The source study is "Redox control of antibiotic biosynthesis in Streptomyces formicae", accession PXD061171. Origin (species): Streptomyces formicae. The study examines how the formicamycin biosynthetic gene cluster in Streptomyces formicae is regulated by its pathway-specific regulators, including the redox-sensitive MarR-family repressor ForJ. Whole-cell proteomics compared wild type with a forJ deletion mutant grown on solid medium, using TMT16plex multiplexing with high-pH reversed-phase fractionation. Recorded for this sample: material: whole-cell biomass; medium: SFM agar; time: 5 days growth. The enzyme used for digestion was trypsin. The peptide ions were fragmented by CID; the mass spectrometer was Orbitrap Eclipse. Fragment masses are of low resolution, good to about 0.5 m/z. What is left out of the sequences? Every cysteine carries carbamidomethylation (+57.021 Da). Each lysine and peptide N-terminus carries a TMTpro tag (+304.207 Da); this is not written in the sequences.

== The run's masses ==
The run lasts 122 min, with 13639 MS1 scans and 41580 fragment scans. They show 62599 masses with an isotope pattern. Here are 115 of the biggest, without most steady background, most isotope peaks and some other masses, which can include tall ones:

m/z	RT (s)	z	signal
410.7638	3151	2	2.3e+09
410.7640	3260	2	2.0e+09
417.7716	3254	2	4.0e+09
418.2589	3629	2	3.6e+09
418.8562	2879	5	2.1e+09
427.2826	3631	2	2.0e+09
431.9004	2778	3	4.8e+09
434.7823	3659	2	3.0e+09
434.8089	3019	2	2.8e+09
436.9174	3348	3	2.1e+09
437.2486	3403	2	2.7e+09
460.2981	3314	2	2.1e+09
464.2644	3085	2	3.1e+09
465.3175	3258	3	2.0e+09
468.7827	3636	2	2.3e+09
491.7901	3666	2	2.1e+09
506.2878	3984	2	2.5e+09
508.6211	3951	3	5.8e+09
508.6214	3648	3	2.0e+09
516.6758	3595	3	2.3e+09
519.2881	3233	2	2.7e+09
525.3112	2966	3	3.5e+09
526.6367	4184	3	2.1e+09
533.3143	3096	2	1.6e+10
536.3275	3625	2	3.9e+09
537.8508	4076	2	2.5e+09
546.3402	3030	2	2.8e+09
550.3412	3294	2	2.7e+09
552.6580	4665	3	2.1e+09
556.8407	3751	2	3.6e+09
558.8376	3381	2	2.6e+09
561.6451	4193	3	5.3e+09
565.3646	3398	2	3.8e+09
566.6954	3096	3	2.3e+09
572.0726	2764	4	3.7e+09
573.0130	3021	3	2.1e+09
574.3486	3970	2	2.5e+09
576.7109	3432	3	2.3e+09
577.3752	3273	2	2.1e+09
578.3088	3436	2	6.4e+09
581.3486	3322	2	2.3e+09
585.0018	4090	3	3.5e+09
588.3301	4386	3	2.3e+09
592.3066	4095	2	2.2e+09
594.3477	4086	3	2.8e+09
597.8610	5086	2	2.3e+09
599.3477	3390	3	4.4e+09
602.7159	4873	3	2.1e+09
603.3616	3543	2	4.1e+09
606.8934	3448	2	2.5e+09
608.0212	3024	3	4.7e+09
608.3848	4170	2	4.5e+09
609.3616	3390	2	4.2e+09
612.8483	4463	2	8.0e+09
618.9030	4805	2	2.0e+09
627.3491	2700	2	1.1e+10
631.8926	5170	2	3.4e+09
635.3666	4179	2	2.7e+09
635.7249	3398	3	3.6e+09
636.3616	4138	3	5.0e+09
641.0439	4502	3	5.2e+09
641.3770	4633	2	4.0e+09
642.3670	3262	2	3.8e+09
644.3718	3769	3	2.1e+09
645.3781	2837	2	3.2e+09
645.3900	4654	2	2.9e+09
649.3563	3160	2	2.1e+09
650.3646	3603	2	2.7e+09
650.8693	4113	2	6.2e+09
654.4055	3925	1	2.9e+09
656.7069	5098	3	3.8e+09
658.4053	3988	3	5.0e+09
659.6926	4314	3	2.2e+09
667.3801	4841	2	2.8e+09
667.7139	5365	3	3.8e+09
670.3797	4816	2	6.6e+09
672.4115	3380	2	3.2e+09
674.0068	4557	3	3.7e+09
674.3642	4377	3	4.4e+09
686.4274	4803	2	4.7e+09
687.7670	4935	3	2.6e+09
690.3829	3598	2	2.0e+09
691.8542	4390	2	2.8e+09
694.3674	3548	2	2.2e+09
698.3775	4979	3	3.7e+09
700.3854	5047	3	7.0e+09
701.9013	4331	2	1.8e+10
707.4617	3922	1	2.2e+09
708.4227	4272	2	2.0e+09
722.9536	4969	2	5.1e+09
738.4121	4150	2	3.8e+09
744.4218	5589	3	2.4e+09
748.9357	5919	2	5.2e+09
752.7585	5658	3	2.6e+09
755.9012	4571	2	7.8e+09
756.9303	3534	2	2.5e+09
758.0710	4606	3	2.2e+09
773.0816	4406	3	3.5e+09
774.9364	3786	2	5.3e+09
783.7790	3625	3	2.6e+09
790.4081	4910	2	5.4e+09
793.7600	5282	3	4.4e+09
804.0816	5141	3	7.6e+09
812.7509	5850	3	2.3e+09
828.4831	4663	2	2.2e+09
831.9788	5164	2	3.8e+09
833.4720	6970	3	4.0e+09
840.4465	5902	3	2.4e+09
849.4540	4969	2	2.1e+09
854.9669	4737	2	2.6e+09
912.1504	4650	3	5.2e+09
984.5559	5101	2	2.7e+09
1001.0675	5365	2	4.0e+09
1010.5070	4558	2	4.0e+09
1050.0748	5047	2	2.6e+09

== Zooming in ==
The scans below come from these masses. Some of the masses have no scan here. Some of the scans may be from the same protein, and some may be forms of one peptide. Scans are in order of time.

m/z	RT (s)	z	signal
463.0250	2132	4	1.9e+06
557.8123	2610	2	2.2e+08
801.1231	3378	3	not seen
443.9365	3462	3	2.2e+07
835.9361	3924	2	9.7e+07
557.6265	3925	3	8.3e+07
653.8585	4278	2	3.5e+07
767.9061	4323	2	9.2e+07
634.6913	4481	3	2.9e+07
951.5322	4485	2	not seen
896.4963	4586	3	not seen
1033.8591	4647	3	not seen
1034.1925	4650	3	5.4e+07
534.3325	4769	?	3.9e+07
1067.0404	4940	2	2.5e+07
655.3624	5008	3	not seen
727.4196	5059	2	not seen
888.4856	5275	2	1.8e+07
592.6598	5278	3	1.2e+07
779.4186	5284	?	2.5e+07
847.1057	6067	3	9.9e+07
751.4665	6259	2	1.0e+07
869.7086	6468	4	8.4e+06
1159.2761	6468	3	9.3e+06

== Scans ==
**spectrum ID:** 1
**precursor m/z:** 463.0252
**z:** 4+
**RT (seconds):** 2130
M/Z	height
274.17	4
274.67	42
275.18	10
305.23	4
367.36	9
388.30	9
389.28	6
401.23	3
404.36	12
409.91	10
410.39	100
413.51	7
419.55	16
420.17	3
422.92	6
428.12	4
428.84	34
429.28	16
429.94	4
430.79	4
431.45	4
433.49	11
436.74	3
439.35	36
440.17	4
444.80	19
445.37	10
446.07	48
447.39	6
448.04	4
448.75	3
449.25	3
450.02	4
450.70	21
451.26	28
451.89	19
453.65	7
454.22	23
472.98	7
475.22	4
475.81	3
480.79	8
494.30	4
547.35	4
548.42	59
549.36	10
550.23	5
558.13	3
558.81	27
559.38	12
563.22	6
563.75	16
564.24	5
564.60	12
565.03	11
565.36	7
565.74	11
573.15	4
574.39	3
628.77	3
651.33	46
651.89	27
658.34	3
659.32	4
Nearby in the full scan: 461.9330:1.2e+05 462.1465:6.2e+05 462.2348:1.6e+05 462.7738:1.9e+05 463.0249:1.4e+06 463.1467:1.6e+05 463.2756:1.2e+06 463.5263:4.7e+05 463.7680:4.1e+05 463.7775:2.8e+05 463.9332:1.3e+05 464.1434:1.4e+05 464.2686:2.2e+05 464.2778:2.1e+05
Potential peptides: unidentified

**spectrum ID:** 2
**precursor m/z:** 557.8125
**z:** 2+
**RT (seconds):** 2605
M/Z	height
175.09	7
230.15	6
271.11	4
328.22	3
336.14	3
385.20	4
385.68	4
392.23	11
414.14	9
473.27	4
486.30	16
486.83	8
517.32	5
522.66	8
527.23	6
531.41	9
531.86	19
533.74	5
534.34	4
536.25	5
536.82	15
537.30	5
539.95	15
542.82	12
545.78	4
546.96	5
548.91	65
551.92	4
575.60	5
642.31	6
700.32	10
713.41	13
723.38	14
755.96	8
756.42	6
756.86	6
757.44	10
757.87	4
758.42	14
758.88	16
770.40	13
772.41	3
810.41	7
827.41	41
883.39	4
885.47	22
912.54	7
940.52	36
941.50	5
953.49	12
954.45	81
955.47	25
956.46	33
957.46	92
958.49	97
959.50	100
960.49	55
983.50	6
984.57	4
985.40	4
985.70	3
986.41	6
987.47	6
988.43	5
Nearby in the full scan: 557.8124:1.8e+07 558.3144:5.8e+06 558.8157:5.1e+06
Potential peptides: {"SYSAGGIR": 0.99}
Fragment ions:
175.09 → y1
473.27 → y5
723.38 → y7
392.23 → b1
642.31 → b3
713.41 → b4
770.40 → b5
827.41 → b6
940.52 → b7
271.11 → y2-NH3
328.22 → y3-NH3
385.20 → y4-NH3
527.23 → a2
912.54 → a7
548.91 → prec-H2O 2+
941.50 → b7 iso1

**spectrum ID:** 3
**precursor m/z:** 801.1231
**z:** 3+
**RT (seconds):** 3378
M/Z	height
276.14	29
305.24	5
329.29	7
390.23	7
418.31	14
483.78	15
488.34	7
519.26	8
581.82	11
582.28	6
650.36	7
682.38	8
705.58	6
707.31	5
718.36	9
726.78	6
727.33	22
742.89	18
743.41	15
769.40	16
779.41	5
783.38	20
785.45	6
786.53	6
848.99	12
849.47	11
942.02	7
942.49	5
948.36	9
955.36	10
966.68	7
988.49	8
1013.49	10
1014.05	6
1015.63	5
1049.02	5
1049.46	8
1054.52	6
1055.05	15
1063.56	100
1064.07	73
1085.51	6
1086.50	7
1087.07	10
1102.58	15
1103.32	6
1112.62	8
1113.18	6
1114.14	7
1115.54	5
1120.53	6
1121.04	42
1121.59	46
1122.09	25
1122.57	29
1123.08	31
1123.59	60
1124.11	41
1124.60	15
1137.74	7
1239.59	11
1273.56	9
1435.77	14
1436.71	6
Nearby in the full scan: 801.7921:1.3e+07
Potential peptides: {"ATGKPVHNAIVWQDTR": 0.99}
Fragment ions:
276.14 → y2
519.26 → y4
988.49 → y8
1102.58 → y9
1239.59 → y10
1435.77 → y12
718.36 → y12 2+
1013.49 → y15 2+
966.68 → b4
483.78 → b4 2+
581.82 → b6 2+
650.36 → b7 2+
707.31 → b8 2+
742.89 → b9 2+
848.99 → b11 2+
942.02 → b12 2+
1063.56 → b14 2+
1114.14 → b15 2+
1085.51 → y9-NH3
1055.05 → b14-NH3 2+ or b14-H2O 2+
1436.71 → y12 iso1

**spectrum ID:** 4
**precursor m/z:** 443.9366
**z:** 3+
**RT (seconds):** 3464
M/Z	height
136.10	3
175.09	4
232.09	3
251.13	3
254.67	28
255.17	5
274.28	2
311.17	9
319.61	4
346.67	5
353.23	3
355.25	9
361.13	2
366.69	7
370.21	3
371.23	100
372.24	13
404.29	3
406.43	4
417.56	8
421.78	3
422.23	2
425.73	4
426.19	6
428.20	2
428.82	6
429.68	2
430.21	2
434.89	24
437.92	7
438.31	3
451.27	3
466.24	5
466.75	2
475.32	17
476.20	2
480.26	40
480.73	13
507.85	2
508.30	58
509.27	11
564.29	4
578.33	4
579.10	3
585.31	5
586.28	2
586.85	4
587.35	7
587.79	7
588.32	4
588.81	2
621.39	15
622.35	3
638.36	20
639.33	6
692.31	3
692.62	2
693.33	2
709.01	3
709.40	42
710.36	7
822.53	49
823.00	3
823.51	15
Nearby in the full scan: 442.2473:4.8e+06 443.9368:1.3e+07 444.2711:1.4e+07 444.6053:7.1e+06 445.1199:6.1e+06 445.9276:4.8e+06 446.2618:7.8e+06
Potential peptides: {"VAYALHPVR": 0.99}
Fragment ions:
175.09 → y1
274.28 → y2
371.23 → y3
508.30 → y4
254.67 → y4 2+
621.39 → y5
311.17 → y5 2+
428.20 → y7 2+
404.29 → b1
475.32 → b2
638.36 → b3
709.40 → b4
355.25 → b4 2+
822.53 → b5
480.26 → b6 2+
578.33 → b8 2+
353.23 → y3-H2O
136.10 → Imm-Y
372.24 → y3 iso1
476.20 → b2 iso1
509.27 → y4 iso1
622.35 → y5 iso1
639.33 → b3 iso1
710.36 → b4 iso1

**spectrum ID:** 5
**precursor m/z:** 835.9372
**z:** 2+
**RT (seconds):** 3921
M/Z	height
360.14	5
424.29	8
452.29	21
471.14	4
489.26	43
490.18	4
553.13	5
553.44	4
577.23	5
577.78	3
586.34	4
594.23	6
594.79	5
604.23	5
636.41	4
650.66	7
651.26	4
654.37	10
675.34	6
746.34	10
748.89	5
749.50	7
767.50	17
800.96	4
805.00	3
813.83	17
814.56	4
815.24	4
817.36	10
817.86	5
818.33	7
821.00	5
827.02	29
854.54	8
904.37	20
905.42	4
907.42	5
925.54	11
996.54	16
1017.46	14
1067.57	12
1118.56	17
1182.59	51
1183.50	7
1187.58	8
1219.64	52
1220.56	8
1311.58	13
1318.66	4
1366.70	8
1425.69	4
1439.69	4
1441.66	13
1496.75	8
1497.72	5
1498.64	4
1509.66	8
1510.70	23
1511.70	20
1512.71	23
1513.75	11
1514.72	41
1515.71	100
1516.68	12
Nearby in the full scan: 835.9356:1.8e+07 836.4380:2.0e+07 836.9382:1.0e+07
Potential peptides: {"FTTLSAAADENAR": 0.99}
Fragment ions:
360.14 → y3
489.26 → y4
604.23 → y5
675.34 → y6
746.34 → y7
817.36 → y8
904.37 → y9
1017.46 → y10
1118.56 → y11
1219.64 → y12
452.29 → b1
553.44 → b2
654.37 → b3
767.50 → b4
854.54 → b5
925.54 → b6
996.54 → b7
1067.57 → b8
1182.59 → b9
1311.58 → b10
1425.69 → b11
1496.75 → b12
471.14 → y4-H2O
586.34 → y5-H2O
636.41 → b3-H2O
749.50 → b4-H2O
907.42 → b6-H2O
424.29 → a1
827.02 → prec-H2O 2+
490.18 → y4 iso1
905.42 → y9 iso1
1183.50 → b9 iso1
1220.56 → y12 iso1
1497.72 → b12 iso1

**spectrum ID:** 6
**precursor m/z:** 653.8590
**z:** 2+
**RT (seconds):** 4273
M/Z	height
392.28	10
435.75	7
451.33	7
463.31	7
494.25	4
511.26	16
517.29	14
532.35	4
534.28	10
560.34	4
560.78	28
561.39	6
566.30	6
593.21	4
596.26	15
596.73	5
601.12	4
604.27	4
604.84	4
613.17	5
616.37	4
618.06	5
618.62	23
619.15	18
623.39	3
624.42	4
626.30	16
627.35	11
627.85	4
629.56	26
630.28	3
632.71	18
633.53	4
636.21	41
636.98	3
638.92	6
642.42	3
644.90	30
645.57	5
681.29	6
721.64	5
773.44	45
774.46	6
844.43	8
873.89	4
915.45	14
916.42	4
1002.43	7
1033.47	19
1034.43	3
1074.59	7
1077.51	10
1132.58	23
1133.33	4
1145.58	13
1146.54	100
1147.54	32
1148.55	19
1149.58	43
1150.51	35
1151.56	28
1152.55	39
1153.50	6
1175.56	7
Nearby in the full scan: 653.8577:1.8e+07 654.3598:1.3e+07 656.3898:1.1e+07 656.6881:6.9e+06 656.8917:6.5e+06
Potential peptides: {"SAYFPYVR": 0.99}
Fragment ions:
534.28 → y4
681.29 → y5
844.43 → y6
915.45 → y7
392.28 → b1
463.31 → b2
626.30 → b3
773.44 → b4
1033.47 → b6
1132.58 → b7
517.29 → y4-NH3
644.90 → prec-H2O 2+
774.46 → b4 iso1
916.42 → y7 iso1
1034.43 → b6 iso1

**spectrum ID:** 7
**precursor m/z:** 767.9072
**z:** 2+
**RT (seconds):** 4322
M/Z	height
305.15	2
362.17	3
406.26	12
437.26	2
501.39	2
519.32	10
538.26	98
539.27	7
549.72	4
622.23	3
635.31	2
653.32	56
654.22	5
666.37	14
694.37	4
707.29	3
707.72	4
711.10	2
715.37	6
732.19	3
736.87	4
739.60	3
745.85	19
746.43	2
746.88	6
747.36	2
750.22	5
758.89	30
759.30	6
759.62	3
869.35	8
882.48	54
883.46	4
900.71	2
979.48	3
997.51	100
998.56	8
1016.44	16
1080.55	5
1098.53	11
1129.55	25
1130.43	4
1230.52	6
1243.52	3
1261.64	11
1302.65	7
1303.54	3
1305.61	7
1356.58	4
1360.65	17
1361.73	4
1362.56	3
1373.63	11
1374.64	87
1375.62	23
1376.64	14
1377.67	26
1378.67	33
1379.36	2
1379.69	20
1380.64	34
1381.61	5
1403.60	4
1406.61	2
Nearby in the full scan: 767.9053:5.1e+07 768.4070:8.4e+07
Potential peptides: {"TLFTDDTYVR": 0.99}
Fragment ions:
437.26 → y3
538.26 → y4
653.32 → y5
869.35 → y7
1016.44 → y8
1129.55 → y9
406.26 → b1
519.32 → b2
666.37 → b3
882.48 → b5
997.51 → b6
1098.53 → b7
1261.64 → b8
1360.65 → b9
635.31 → y5-H2O
750.22 → y6-H2O
501.39 → b2-H2O
979.48 → b6-H2O
1080.55 → b7-H2O
1243.52 → b8-H2O
758.89 → prec-H2O 2+
539.27 → y4 iso1
654.22 → y5 iso1
883.46 → b5 iso1
1130.43 → y9 iso1
1361.73 → b9 iso1

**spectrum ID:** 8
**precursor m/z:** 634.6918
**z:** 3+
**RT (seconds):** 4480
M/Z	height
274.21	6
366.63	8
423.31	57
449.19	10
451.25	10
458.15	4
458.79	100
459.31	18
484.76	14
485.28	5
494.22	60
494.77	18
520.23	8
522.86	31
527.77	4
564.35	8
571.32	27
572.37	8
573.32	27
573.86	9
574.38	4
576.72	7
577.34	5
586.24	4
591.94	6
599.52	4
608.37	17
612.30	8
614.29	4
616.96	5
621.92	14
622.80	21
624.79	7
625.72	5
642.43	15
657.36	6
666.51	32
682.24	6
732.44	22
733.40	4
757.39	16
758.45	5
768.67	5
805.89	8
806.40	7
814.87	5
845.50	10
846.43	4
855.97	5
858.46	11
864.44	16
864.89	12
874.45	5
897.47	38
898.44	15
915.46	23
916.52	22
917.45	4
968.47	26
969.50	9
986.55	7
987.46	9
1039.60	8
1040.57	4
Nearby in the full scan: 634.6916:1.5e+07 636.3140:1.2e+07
Potential peptides: {"AGLDALAAGTDAPTVVR": 0.99}
Fragment ions:
274.21 → y2
571.32 → y5
642.43 → y6
757.39 → y7
858.46 → y8
915.46 → y9
458.15 → y9 2+
986.55 → y10
732.44 → b5
845.50 → b6
423.31 → b6 2+
987.46 → b8
494.77 → b8 2+
522.86 → b9 2+
573.32 → b10 2+
666.51 → b12 2+
864.44 → b16 2+
449.19 → y9-H2O 2+
968.47 → y10-H2O
564.35 → b10-H2O 2+
657.36 → b12-H2O 2+
805.89 → b15-H2O 2+
572.37 → y5 iso1
733.40 → b5 iso1
758.45 → y7 iso1
846.43 → b6 iso1
969.50 → y10-H2O iso1

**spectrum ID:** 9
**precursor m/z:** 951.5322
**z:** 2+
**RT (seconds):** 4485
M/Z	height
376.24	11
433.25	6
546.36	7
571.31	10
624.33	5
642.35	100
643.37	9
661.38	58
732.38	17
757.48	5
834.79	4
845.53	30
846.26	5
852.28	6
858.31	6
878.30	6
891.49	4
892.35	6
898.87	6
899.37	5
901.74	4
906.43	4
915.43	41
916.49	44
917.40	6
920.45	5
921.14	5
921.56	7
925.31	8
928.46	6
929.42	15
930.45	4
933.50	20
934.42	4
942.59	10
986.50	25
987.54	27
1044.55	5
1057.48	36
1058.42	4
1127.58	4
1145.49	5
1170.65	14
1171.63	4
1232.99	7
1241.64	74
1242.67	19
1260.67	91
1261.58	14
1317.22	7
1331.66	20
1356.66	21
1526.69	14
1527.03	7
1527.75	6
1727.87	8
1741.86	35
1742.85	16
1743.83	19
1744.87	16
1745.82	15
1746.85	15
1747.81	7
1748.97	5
Same neutral mass as scan 8, at another charge and at about the same time. Recurring here: that scan's b6, b8, y5, y6, y7, y8, y9 and y10.
Potential peptides: {"AGLDALAAGTDAPTVVR": 0.99}
Fragment ions:
571.31 → y5
642.35 → y6
757.48 → y7
858.31 → y8
915.43 → y9
986.50 → y10
1057.48 → y11
1170.65 → y12
1241.64 → y13
1356.66 → y14
1526.69 → y16
376.24 → b1
433.25 → b2
546.36 → b3
661.38 → b4
732.38 → b5
845.53 → b6
916.49 → b7
987.54 → b8
1044.55 → b9
1145.49 → b10
1260.67 → b11
1331.66 → b12
1727.87 → b16
624.33 → y6-H2O
1127.58 → b10-H2O
942.59 → prec-H2O 2+
917.40 → b7 iso1
1058.42 → y11 iso1
1171.63 → y12 iso1
1261.58 → b11 iso1

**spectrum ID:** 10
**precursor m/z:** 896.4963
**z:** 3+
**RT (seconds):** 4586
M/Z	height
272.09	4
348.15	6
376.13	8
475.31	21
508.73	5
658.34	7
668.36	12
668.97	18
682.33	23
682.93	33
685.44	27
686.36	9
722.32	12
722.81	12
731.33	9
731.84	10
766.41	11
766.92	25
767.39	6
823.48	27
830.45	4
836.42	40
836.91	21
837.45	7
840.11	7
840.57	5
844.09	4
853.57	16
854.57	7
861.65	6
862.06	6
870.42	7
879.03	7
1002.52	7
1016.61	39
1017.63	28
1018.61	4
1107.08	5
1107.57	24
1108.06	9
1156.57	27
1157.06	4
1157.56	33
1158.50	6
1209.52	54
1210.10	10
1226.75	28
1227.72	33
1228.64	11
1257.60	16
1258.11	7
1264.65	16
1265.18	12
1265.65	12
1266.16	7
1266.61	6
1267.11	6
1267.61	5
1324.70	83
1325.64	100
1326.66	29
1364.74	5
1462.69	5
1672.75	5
Potential peptides: {"AVPLPAYPLHPAPSAATAPSLADR": 0.99}
Fragment ions:
658.34 → y6
830.45 → y8
1156.57 → y12
1227.72 → y13
1324.70 → y14
731.84 → y15 2+
836.42 → y17 2+
1107.08 → y22 2+
376.13 → b1
475.31 → b2
685.44 → b4
853.57 → b6
1016.61 → b7
1226.75 → b9
682.33 → b10 2+
766.92 → b12 2+
1108.06 → b20 2+
1257.60 → b23 2+
272.09 → y2-H2O
722.32 → y15-H2O 2+
686.36 → b4 iso1
854.57 → b6 iso1
1017.63 → b7 iso1
1228.64 → y13 iso1

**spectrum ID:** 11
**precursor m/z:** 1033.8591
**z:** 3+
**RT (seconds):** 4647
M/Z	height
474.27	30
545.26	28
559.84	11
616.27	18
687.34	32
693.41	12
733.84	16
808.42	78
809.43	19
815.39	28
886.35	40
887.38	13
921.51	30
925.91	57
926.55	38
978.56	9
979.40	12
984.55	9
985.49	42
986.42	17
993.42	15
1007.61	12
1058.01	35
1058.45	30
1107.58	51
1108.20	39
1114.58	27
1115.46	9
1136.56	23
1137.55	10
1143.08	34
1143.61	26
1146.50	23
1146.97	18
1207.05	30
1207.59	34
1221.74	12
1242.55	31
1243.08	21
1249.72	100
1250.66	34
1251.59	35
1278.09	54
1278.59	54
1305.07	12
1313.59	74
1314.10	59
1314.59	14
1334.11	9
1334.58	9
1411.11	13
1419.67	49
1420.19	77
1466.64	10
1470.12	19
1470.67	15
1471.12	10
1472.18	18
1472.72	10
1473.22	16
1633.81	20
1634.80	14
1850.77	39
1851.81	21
Potential peptides: {"QFLDIGTGLPTADNTHEVAQAAAPDSR": 0.99}
Fragment ions:
474.27 → y4
545.26 → y5
616.27 → y6
687.34 → y7
815.39 → y8
886.35 → y9
985.49 → y10
1114.58 → y11
1251.59 → y12
1466.64 → y14
733.84 → y14 2+
1850.77 → y18
925.91 → y18 2+
1146.50 → y23 2+
1334.11 → y26 2+
693.41 → b3
808.42 → b4
921.51 → b5
978.56 → b6
1136.56 → b8
1249.72 → b9
1633.81 → b13
993.42 → b16 2+
1058.01 → b17 2+
1107.58 → b18 2+
1143.08 → b19 2+
1207.59 → b20 2+
1242.55 → b21 2+
1278.59 → b22 2+
1313.59 → b23 2+
1420.19 → b25 2+
984.55 → b16-H2O 2+
1221.74 → a9
809.43 → b4 iso1
887.38 → y9 iso1
986.42 → y10 iso1
1115.46 → y11 iso1
1137.55 → b8 iso1
1250.66 → b9 iso1
1634.80 → b13 iso1
1851.81 → y18 iso1

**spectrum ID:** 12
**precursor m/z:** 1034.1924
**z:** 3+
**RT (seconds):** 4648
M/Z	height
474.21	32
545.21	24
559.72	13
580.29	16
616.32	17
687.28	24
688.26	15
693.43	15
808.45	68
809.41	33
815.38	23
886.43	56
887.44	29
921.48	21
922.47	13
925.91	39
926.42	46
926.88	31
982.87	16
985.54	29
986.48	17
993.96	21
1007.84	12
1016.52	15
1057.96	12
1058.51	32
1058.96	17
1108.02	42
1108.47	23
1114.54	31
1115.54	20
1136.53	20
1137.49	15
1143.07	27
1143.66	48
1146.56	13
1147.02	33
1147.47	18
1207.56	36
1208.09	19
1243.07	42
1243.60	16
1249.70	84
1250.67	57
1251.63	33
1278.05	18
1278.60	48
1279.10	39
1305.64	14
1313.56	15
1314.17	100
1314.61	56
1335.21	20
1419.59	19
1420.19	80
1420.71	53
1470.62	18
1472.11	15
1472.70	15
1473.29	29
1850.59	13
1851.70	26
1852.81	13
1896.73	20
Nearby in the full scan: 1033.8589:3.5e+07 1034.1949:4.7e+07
Relative to scan 11, this peptide measures about 1.00 Da heavier. Recurring here: scan 11's y5, y6, y7, y8, y9, y10, y11 and y12.
Potential peptides: {"QFLDIGTGLPTADN(deam)THEVAQAAAPDSR": 0.85}
Fragment ions:
474.21 → y4
545.21 → y5
616.32 → y6
687.28 → y7
815.38 → y8
886.43 → y9
985.54 → y10
1114.54 → y11
1251.63 → y12
1851.70 → y18
926.42 → y18 2+
982.87 → y19 2+
1147.02 → y23 2+
580.29 → b2
693.43 → b3
808.45 → b4
921.48 → b5
1136.53 → b8
1249.70 → b9
993.96 → b16 2+
1058.51 → b17 2+
1108.02 → b18 2+
1143.66 → b19 2+
1207.56 → b20 2+
1243.07 → b21 2+
1278.60 → b22 2+
1314.17 → b23 2+
1420.19 → b25 2+
1305.64 → b23-NH3 2+ or b23-H2O 2+
809.41 → b4 iso1
887.44 → y9 iso1
922.47 → b5 iso1
986.48 → y10 iso1
1115.54 → y11 iso1
1137.49 → b8 iso1
1250.67 → b9 iso1
1852.81 → y18 iso1

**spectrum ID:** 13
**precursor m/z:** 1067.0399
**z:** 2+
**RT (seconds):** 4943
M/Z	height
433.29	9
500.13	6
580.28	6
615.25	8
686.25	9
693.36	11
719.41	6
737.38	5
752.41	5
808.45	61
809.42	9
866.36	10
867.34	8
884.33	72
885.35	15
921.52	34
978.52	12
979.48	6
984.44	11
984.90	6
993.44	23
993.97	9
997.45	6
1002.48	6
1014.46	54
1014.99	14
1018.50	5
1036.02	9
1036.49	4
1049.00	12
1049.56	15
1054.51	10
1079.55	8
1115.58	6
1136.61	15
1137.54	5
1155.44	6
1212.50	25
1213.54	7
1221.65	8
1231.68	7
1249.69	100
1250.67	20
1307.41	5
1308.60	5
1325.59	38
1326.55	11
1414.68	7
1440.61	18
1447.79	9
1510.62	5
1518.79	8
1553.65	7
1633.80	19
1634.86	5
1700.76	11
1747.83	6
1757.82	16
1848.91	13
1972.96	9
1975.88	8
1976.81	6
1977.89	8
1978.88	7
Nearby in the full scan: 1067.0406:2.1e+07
Against scan 11, the neutral mass is about 966.49 Da lighter. The peaks in common include scan 11's b3, b4, b5, b6, b8, b9, b13 and b16 2+. Moved by the same mass: that scan's y14 to 500.13 (y4 here), y18 to 884.33 (y8 here).
Potential peptides: {"QFLDIGTGLPTADNTHE": 0.99}
Fragment ions:
500.13 → y4
615.25 → y5
686.25 → y6
884.33 → y8
997.45 → y9
1054.51 → y10
1155.44 → y11
1212.50 → y12
1325.59 → y13
1440.61 → y14
1553.65 → y15
1700.76 → y16
433.29 → b1
580.28 → b2
693.36 → b3
808.45 → b4
921.52 → b5
978.52 → b6
1079.55 → b7
1136.61 → b8
1249.69 → b9
1447.79 → b11
1518.79 → b12
1633.80 → b13
1747.83 → b14
1848.91 → b15
993.44 → b16 2+
866.36 → y8-H2O
1036.49 → y10-H2O
1308.60 → y13-NH3
1231.68 → b9-H2O
1221.65 → a9
809.42 → b4 iso1
885.35 → y8 iso1
1213.54 → y12 iso1
1250.67 → b9 iso1
1326.55 → y13 iso1
1634.86 → b13 iso1

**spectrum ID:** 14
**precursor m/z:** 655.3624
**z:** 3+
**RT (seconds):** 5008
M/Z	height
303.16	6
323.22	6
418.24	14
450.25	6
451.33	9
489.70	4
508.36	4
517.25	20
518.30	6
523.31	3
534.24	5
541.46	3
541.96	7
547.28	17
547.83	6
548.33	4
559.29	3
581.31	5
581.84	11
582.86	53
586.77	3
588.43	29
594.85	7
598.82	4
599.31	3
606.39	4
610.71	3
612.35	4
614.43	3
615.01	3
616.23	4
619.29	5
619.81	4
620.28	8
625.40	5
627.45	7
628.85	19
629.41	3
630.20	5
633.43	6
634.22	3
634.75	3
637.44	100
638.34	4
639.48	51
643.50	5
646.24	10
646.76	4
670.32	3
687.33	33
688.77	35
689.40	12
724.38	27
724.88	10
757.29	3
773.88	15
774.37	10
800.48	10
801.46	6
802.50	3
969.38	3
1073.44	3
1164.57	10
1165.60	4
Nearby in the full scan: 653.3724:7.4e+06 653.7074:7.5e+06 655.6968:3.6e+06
Potential peptides: {"IIFDQDGAIVAVDQR": 0.99}
Fragment ions:
303.16 → y2
517.25 → y4
588.43 → y5
687.33 → y6
800.48 → y7
547.28 → b7 2+
1164.57 → b8
582.86 → b8 2+
639.48 → b9 2+
688.77 → b10 2+
724.38 → b11 2+
670.32 → y6-NH3
418.24 → b1 or y3
773.88 → y14 2+ or b12 2+
518.30 → y4 iso1
801.46 → y7 iso1
1165.60 → b8 iso1

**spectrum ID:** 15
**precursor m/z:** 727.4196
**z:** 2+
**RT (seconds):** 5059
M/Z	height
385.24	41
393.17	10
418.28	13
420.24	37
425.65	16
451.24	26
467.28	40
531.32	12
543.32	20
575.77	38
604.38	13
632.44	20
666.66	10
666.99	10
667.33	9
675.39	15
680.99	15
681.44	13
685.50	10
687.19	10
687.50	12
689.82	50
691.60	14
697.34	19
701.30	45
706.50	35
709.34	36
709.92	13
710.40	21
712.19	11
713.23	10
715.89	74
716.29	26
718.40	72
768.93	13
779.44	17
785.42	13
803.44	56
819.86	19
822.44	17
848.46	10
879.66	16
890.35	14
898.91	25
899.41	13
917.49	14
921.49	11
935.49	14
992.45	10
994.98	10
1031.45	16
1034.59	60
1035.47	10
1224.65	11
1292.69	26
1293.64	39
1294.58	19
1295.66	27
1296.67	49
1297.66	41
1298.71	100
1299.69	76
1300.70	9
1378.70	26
Potential peptides: {"DVLFAAASLSR": 0.90}
Fragment ions:
675.39 → y7
822.44 → y8
935.49 → y9
1034.59 → y10
420.24 → b1
632.44 → b3
779.44 → b4
921.49 → b6
992.45 → b7
917.49 → y9-H2O
604.38 → y6 or a3
718.40 → prec-H2O 2+
1035.47 → y10 iso1

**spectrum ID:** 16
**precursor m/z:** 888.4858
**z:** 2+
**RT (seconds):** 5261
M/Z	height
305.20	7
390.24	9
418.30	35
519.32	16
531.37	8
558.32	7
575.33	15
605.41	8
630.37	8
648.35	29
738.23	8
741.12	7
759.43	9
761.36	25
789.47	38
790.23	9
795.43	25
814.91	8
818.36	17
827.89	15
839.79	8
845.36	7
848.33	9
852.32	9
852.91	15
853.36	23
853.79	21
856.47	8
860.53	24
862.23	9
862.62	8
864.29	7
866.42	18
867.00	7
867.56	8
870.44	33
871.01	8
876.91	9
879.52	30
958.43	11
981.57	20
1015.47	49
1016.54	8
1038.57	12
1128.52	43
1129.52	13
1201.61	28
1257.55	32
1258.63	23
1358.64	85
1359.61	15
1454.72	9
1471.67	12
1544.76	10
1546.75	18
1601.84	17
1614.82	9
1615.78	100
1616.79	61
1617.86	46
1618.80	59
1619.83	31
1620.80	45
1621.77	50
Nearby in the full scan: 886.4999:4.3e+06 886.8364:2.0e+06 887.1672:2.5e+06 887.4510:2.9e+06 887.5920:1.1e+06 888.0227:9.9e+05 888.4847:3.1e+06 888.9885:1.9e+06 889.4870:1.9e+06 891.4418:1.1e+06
Potential peptides: {"LTELGYGYGPVFR": 0.99}
Fragment ions:
575.33 → y5
738.23 → y6
795.43 → y7
958.43 → y8
1015.47 → y9
1128.52 → y10
1257.55 → y11
1358.64 → y12
418.30 → b1
519.32 → b2
648.35 → b3
761.36 → b4
818.36 → b5
981.57 → b6
1038.57 → b7
1201.61 → b8
1454.72 → b11
1601.84 → b12
305.20 → y2-NH3
558.32 → y5-NH3
630.37 → b3-H2O
390.24 → a1
879.52 → prec-H2O 2+
1016.54 → y9 iso1
1129.52 → y10 iso1
1359.61 → y12 iso1

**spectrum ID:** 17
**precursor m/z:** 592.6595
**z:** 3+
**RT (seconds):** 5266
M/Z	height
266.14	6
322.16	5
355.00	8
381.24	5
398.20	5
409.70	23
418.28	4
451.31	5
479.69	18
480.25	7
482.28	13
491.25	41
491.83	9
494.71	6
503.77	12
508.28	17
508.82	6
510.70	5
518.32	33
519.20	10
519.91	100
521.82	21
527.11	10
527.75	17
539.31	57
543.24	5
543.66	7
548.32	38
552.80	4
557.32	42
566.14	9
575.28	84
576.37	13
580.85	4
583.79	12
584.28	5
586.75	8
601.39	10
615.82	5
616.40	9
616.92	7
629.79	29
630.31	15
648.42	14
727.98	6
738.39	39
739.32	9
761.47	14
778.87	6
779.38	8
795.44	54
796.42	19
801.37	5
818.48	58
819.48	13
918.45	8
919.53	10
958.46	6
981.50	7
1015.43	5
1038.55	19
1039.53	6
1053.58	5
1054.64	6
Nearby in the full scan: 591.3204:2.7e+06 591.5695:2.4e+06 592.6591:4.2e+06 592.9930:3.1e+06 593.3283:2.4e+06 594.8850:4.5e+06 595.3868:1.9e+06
Same neutral mass as scan 16, in a different charge state and at about the same time. Shared peaks include scan 16's b5, b6, b7, y5, y6, y7, y8 and y9.
Potential peptides: {"LTELGYGYGPVFR": 0.99}
Fragment ions:
322.16 → y2
518.32 → y4
575.28 → y5
738.39 → y6
795.44 → y7
398.20 → y7 2+
958.46 → y8
479.69 → y8 2+
1015.43 → y9
508.28 → y9 2+
418.28 → b1
648.42 → b3
761.47 → b4
818.48 → b5
409.70 → b5 2+
981.50 → b6
1038.55 → b7
519.91 → b7 2+
601.39 → b8 2+
727.98 → b11 2+
557.32 → y5-H2O
482.28 → b6-H2O 2+
491.25 → b6 2+ or a2
629.79 → b9 2+ or y11 2+
586.75 → prec-H2O 3+
519.20 → y4 iso1
576.37 → y5 iso1
739.32 → y6 iso1
796.42 → y7 iso1
819.48 → b5 iso1
1039.53 → b7 iso1

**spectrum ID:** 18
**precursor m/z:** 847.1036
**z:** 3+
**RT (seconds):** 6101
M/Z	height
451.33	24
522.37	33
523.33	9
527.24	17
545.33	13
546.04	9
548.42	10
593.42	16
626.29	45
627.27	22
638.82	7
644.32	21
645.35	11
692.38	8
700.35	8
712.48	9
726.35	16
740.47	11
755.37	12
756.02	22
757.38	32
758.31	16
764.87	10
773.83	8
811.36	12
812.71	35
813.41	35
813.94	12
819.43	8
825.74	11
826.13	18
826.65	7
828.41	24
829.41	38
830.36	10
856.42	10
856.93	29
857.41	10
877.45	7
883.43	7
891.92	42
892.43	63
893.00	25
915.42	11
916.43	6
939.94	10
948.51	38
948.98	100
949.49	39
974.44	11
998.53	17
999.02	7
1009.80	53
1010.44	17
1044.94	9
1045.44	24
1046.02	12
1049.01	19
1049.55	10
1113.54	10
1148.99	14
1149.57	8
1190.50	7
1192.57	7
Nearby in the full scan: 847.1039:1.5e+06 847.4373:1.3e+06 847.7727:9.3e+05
Potential peptides: not identified

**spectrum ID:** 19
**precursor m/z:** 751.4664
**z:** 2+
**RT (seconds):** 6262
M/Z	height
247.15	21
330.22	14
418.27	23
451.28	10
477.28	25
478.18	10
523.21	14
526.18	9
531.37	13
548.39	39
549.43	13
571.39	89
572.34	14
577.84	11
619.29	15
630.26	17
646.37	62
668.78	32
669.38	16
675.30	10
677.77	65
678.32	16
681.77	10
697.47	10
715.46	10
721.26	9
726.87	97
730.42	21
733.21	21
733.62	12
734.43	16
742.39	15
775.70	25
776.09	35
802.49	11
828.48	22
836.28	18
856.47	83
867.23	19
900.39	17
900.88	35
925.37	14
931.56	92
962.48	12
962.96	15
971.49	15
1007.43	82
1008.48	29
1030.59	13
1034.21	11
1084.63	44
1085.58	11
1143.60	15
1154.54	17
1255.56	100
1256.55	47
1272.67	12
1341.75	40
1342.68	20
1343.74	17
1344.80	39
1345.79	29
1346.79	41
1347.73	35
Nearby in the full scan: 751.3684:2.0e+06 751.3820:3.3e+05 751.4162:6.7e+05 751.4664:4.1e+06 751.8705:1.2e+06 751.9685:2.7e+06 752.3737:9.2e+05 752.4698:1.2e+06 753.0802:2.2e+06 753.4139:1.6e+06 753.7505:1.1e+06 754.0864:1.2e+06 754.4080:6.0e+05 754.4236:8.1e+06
Potential peptides: {"LLDGLDVLIAR": 0.99}
Fragment ions:
571.39 → y5
856.47 → y8
971.49 → y9
1084.63 → y10
418.27 → b1
531.37 → b2
646.37 → b3
931.56 → b6
1030.59 → b7
1143.60 → b8
669.38 → y6-NH3
742.39 → prec-H2O 2+
572.34 → y5 iso1
1085.58 → y10 iso1

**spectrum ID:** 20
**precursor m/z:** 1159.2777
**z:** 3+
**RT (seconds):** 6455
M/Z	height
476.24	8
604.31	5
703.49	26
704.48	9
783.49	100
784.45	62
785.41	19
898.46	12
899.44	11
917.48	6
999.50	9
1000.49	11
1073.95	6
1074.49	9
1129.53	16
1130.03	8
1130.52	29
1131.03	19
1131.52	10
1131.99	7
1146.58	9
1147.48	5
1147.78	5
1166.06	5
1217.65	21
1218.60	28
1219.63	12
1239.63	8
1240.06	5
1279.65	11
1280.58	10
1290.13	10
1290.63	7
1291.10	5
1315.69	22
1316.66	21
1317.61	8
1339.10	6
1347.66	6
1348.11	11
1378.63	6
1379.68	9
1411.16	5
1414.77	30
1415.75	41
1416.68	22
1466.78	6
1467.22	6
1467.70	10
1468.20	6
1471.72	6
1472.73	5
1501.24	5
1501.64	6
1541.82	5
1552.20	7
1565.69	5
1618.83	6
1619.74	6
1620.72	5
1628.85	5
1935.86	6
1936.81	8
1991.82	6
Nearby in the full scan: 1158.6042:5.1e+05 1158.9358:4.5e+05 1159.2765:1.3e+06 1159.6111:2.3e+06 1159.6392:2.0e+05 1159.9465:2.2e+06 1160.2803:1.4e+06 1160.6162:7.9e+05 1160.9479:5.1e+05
Potential peptides: {"GLEVPDDVSVVGFDDSPLIAFTDPPLTTVR": 0.99}
Fragment ions:
476.24 → y4
783.49 → y7
898.46 → y8
999.50 → y9
1146.58 → y10
1217.65 → y11
1131.03 → y21 2+
604.31 → b3
703.49 → b4
1129.53 → b8
1315.69 → b10
1414.77 → b11
1471.72 → b12
1618.83 → b13
1935.86 → b16
1130.03 → b19 2+
1239.63 → b21 2+
1290.13 → b22 2+
1347.66 → b23 2+
704.48 → b4 iso1
784.45 → y7 iso1
1147.48 → y10 iso1
1316.66 → b10 iso1
1472.73 → b12 iso1
1619.74 → b13 iso1
1936.81 → b16 iso1

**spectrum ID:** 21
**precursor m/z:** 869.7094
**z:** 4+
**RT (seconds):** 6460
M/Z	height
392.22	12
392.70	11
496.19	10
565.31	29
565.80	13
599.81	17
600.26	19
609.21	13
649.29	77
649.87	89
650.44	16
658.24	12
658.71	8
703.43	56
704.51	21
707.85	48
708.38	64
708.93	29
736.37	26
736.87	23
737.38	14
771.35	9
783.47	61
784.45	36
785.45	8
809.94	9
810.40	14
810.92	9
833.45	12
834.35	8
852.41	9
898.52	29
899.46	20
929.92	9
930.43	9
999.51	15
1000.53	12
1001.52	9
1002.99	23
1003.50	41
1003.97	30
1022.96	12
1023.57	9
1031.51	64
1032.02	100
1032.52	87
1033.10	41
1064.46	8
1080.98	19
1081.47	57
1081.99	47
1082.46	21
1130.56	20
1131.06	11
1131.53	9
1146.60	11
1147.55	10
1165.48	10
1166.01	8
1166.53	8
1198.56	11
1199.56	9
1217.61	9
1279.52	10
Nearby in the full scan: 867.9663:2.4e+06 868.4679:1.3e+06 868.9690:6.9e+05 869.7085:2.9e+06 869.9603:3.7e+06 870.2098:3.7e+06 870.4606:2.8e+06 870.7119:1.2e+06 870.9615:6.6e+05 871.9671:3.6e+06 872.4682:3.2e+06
Same neutral mass as scan 20, at another charge and at about the same time. Recurring here: scan 20's b4, y7, y8, y9, y10, y11 and y21 2+.
Potential peptides: {"GLEVPDDVSVVGFDDSPLIAFTDPPLTTVR": 0.90}
Fragment ions:
783.47 → y7
898.52 → y8
999.51 → y9
1146.60 → y10
1217.61 → y11
929.92 → y17 2+
1003.50 → y18 2+
1032.02 → y19 2+
1081.47 → y20 2+
1131.06 → y21 2+
703.43 → b4
1198.56 → b9-H2O
704.51 → b4 iso1
784.45 → y7 iso1
899.46 → y8 iso1
1147.55 → y10 iso1
1199.56 → b9-H2O iso1

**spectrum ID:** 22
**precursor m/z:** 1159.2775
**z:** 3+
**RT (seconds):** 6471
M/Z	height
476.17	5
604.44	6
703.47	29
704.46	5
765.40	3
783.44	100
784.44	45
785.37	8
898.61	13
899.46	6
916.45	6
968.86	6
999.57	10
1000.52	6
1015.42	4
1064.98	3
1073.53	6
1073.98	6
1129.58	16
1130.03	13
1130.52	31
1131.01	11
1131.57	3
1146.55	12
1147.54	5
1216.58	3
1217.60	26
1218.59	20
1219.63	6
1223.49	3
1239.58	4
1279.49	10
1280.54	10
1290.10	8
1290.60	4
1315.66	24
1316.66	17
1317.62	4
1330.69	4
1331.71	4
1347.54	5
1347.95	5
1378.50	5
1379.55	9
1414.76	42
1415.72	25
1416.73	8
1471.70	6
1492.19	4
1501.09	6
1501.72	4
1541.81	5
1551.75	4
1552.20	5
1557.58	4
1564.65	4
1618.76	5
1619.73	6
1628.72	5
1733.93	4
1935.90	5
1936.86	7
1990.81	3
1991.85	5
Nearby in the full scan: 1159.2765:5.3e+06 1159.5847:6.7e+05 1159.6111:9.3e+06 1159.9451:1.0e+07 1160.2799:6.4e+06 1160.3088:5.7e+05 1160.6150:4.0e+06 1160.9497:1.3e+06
Same precursor as scan 20 and at about the same time. The peaks in common include scan 20's b16, b19 2+, y4, y7, y8, y9, y10 and y11.
Potential peptides: {"GLEVPDDVSVVGFDDSPLIAFTDPPLTTVR": 0.99}
Fragment ions:
476.17 → y4
783.44 → y7
898.61 → y8
999.57 → y9
1146.55 → y10
1217.60 → y11
1330.69 → y12
1223.49 → y23 2+
1501.72 → y28 2+
604.44 → b3
703.47 → b4
1129.58 → b8
1216.58 → b9
1315.66 → b10
1414.76 → b11
1471.70 → b12
1618.76 → b13
1733.93 → b14
1935.90 → b16
1073.53 → b18 2+
1130.03 → b19 2+
765.40 → y7-H2O
704.46 → b4 iso1
784.44 → y7 iso1
899.46 → y8 iso1
1000.52 → y9 iso1
1147.54 → y10 iso1
1218.59 → y11 iso1
1316.66 → b10 iso1
1415.72 → b11 iso1
1936.86 → b16 iso1

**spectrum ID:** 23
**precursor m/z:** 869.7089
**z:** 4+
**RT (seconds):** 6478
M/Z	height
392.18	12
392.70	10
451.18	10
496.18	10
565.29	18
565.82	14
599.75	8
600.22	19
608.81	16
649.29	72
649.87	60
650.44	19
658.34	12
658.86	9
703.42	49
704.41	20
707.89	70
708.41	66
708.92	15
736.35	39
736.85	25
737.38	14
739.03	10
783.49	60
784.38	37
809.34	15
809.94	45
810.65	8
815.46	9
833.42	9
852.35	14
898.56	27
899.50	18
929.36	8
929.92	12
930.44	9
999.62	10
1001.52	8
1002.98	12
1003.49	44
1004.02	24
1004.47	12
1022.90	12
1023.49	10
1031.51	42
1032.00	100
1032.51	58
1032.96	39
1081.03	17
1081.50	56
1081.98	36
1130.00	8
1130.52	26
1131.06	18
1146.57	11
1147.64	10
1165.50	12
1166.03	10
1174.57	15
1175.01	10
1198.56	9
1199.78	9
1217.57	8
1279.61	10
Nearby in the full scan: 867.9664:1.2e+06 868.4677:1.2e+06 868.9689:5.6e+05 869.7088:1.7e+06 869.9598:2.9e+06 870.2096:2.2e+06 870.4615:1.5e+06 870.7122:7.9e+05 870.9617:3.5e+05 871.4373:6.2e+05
The same precursor as scan 21 and at about the same time. The peaks in common include scan 21's y9, y10, y11, y17 2+, y18 2+, y19 2+, y20 2+ and y21 2+.
Potential peptides: {"GLEVPDDVSVVGFDDSPLIAFTDPPLTTVR": 0.90}
Fragment ions:
783.49 → y7
898.56 → y8
999.62 → y9
1146.57 → y10
1217.57 → y11
929.92 → y17 2+
1003.49 → y18 2+
1032.00 → y19 2+
1081.50 → y20 2+
1131.06 → y21 2+
1174.57 → y22 2+
703.42 → b4
1198.56 → b9-H2O
704.41 → b4 iso1
784.38 → y7 iso1
899.50 → y8 iso1

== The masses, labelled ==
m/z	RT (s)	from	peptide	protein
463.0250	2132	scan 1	no label	-
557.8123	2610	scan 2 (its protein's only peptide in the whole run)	SYSAGGIR	hutI (rests on one peptide)
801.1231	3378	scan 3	ATGKPVHNAIVWQDTR	glpK
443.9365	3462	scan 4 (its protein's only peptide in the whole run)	VAYALHPVR	Adenylosuccinate lyase (A0A291QJR5) (rests on one peptide)
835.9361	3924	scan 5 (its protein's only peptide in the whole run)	FTTLSAAADENAR	Vanadium chloroperoxidase (A0A291Q7Z3) (rests on one peptide)
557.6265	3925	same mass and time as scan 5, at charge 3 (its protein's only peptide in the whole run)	FTTLSAAADENAR	Vanadium chloroperoxidase (A0A291Q7Z3) (rests on one peptide)
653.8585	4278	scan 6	SAYFPYVR	Uncharacterized protein (A0A291Q2N8)
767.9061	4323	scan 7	TLFTDDTYVR	Uncharacterized protein (A0A291Q2N8)
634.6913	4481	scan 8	AGLDALAAGTDAPTVVR	Malonyl CoA-acyl carrier protein transacylase (A0A291QLB3)
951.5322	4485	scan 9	AGLDALAAGTDAPTVVR	Malonyl CoA-acyl carrier protein transacylase (A0A291QLB3)
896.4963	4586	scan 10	AVPLPAYPLHPAPSAATAPSLADR	Malonyl CoA-acyl carrier protein transacylase (A0A291QLB3)
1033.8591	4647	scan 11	QFLDIGTGLPTADNTHEVAQAAAPDSR	S-adenosyl methyltransferase (A0A291QIR1)
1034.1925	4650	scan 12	QFLDIGTGLPTADN(deam)THEVAQAAAPDSR	S-adenosyl methyltransferase (A0A291QIR1)
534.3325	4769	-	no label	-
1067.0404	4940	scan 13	QFLDIGTGLPTADNTHE	S-adenosyl methyltransferase (A0A291QIR1)
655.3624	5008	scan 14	IIFDQDGAIVAVDQR	glpK
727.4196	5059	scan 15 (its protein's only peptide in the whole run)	DVLFAAASLSR	Uncharacterized protein (A0A291QAB7) (rests on one peptide)
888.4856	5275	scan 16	LTELGYGYGPVFR	Malonyl CoA-acyl carrier protein transacylase (A0A291QLB3)
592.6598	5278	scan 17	LTELGYGYGPVFR	Malonyl CoA-acyl carrier protein transacylase (A0A291QLB3)
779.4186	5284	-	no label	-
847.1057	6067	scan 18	no label	-
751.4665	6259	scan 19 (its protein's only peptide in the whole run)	LLDGLDVLIAR	HTH tetR-type domain-containing protein (A0A291QAN9) (rests on one peptide)
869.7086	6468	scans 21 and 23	GLEVPDDVSVVGFDDSPLIAFTDPPLTTVR	Maltose operon transcriptional repressor MalR, LacI family (A0A291Q6X8)
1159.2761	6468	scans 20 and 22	GLEVPDDVSVVGFDDSPLIAFTDPPLTTVR	Maltose operon transcriptional repressor MalR, LacI family (A0A291Q6X8)

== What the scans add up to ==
- Scans 3 and 14: 2 peptides of Glycerol kinase (glpK, A0A291Q3S2). These scans cover residues 22-36 and 95-110 of its 506 residues.
- Scans 6 and 7: 2 peptides of Uncharacterized protein (KY5_0716, A0A291Q2N8). These scans cover residues 86-95 and 1189-1196 of its 1379 residues.
- Scans 8, 9, 10, 16 and 17: 3 peptides of Malonyl CoA-acyl carrier protein transacylase (KY5_7334, A0A291QLB3). These scans cover residues 639-662, 2780-2796 and 3313-3325 of its 4067 residues.
- Scans 11, 12 and 13: 2 peptides of S-adenosyl methyltransferase (KY5_6583c, A0A291QIR1). These scans cover residues 93-119 of its 281 residues.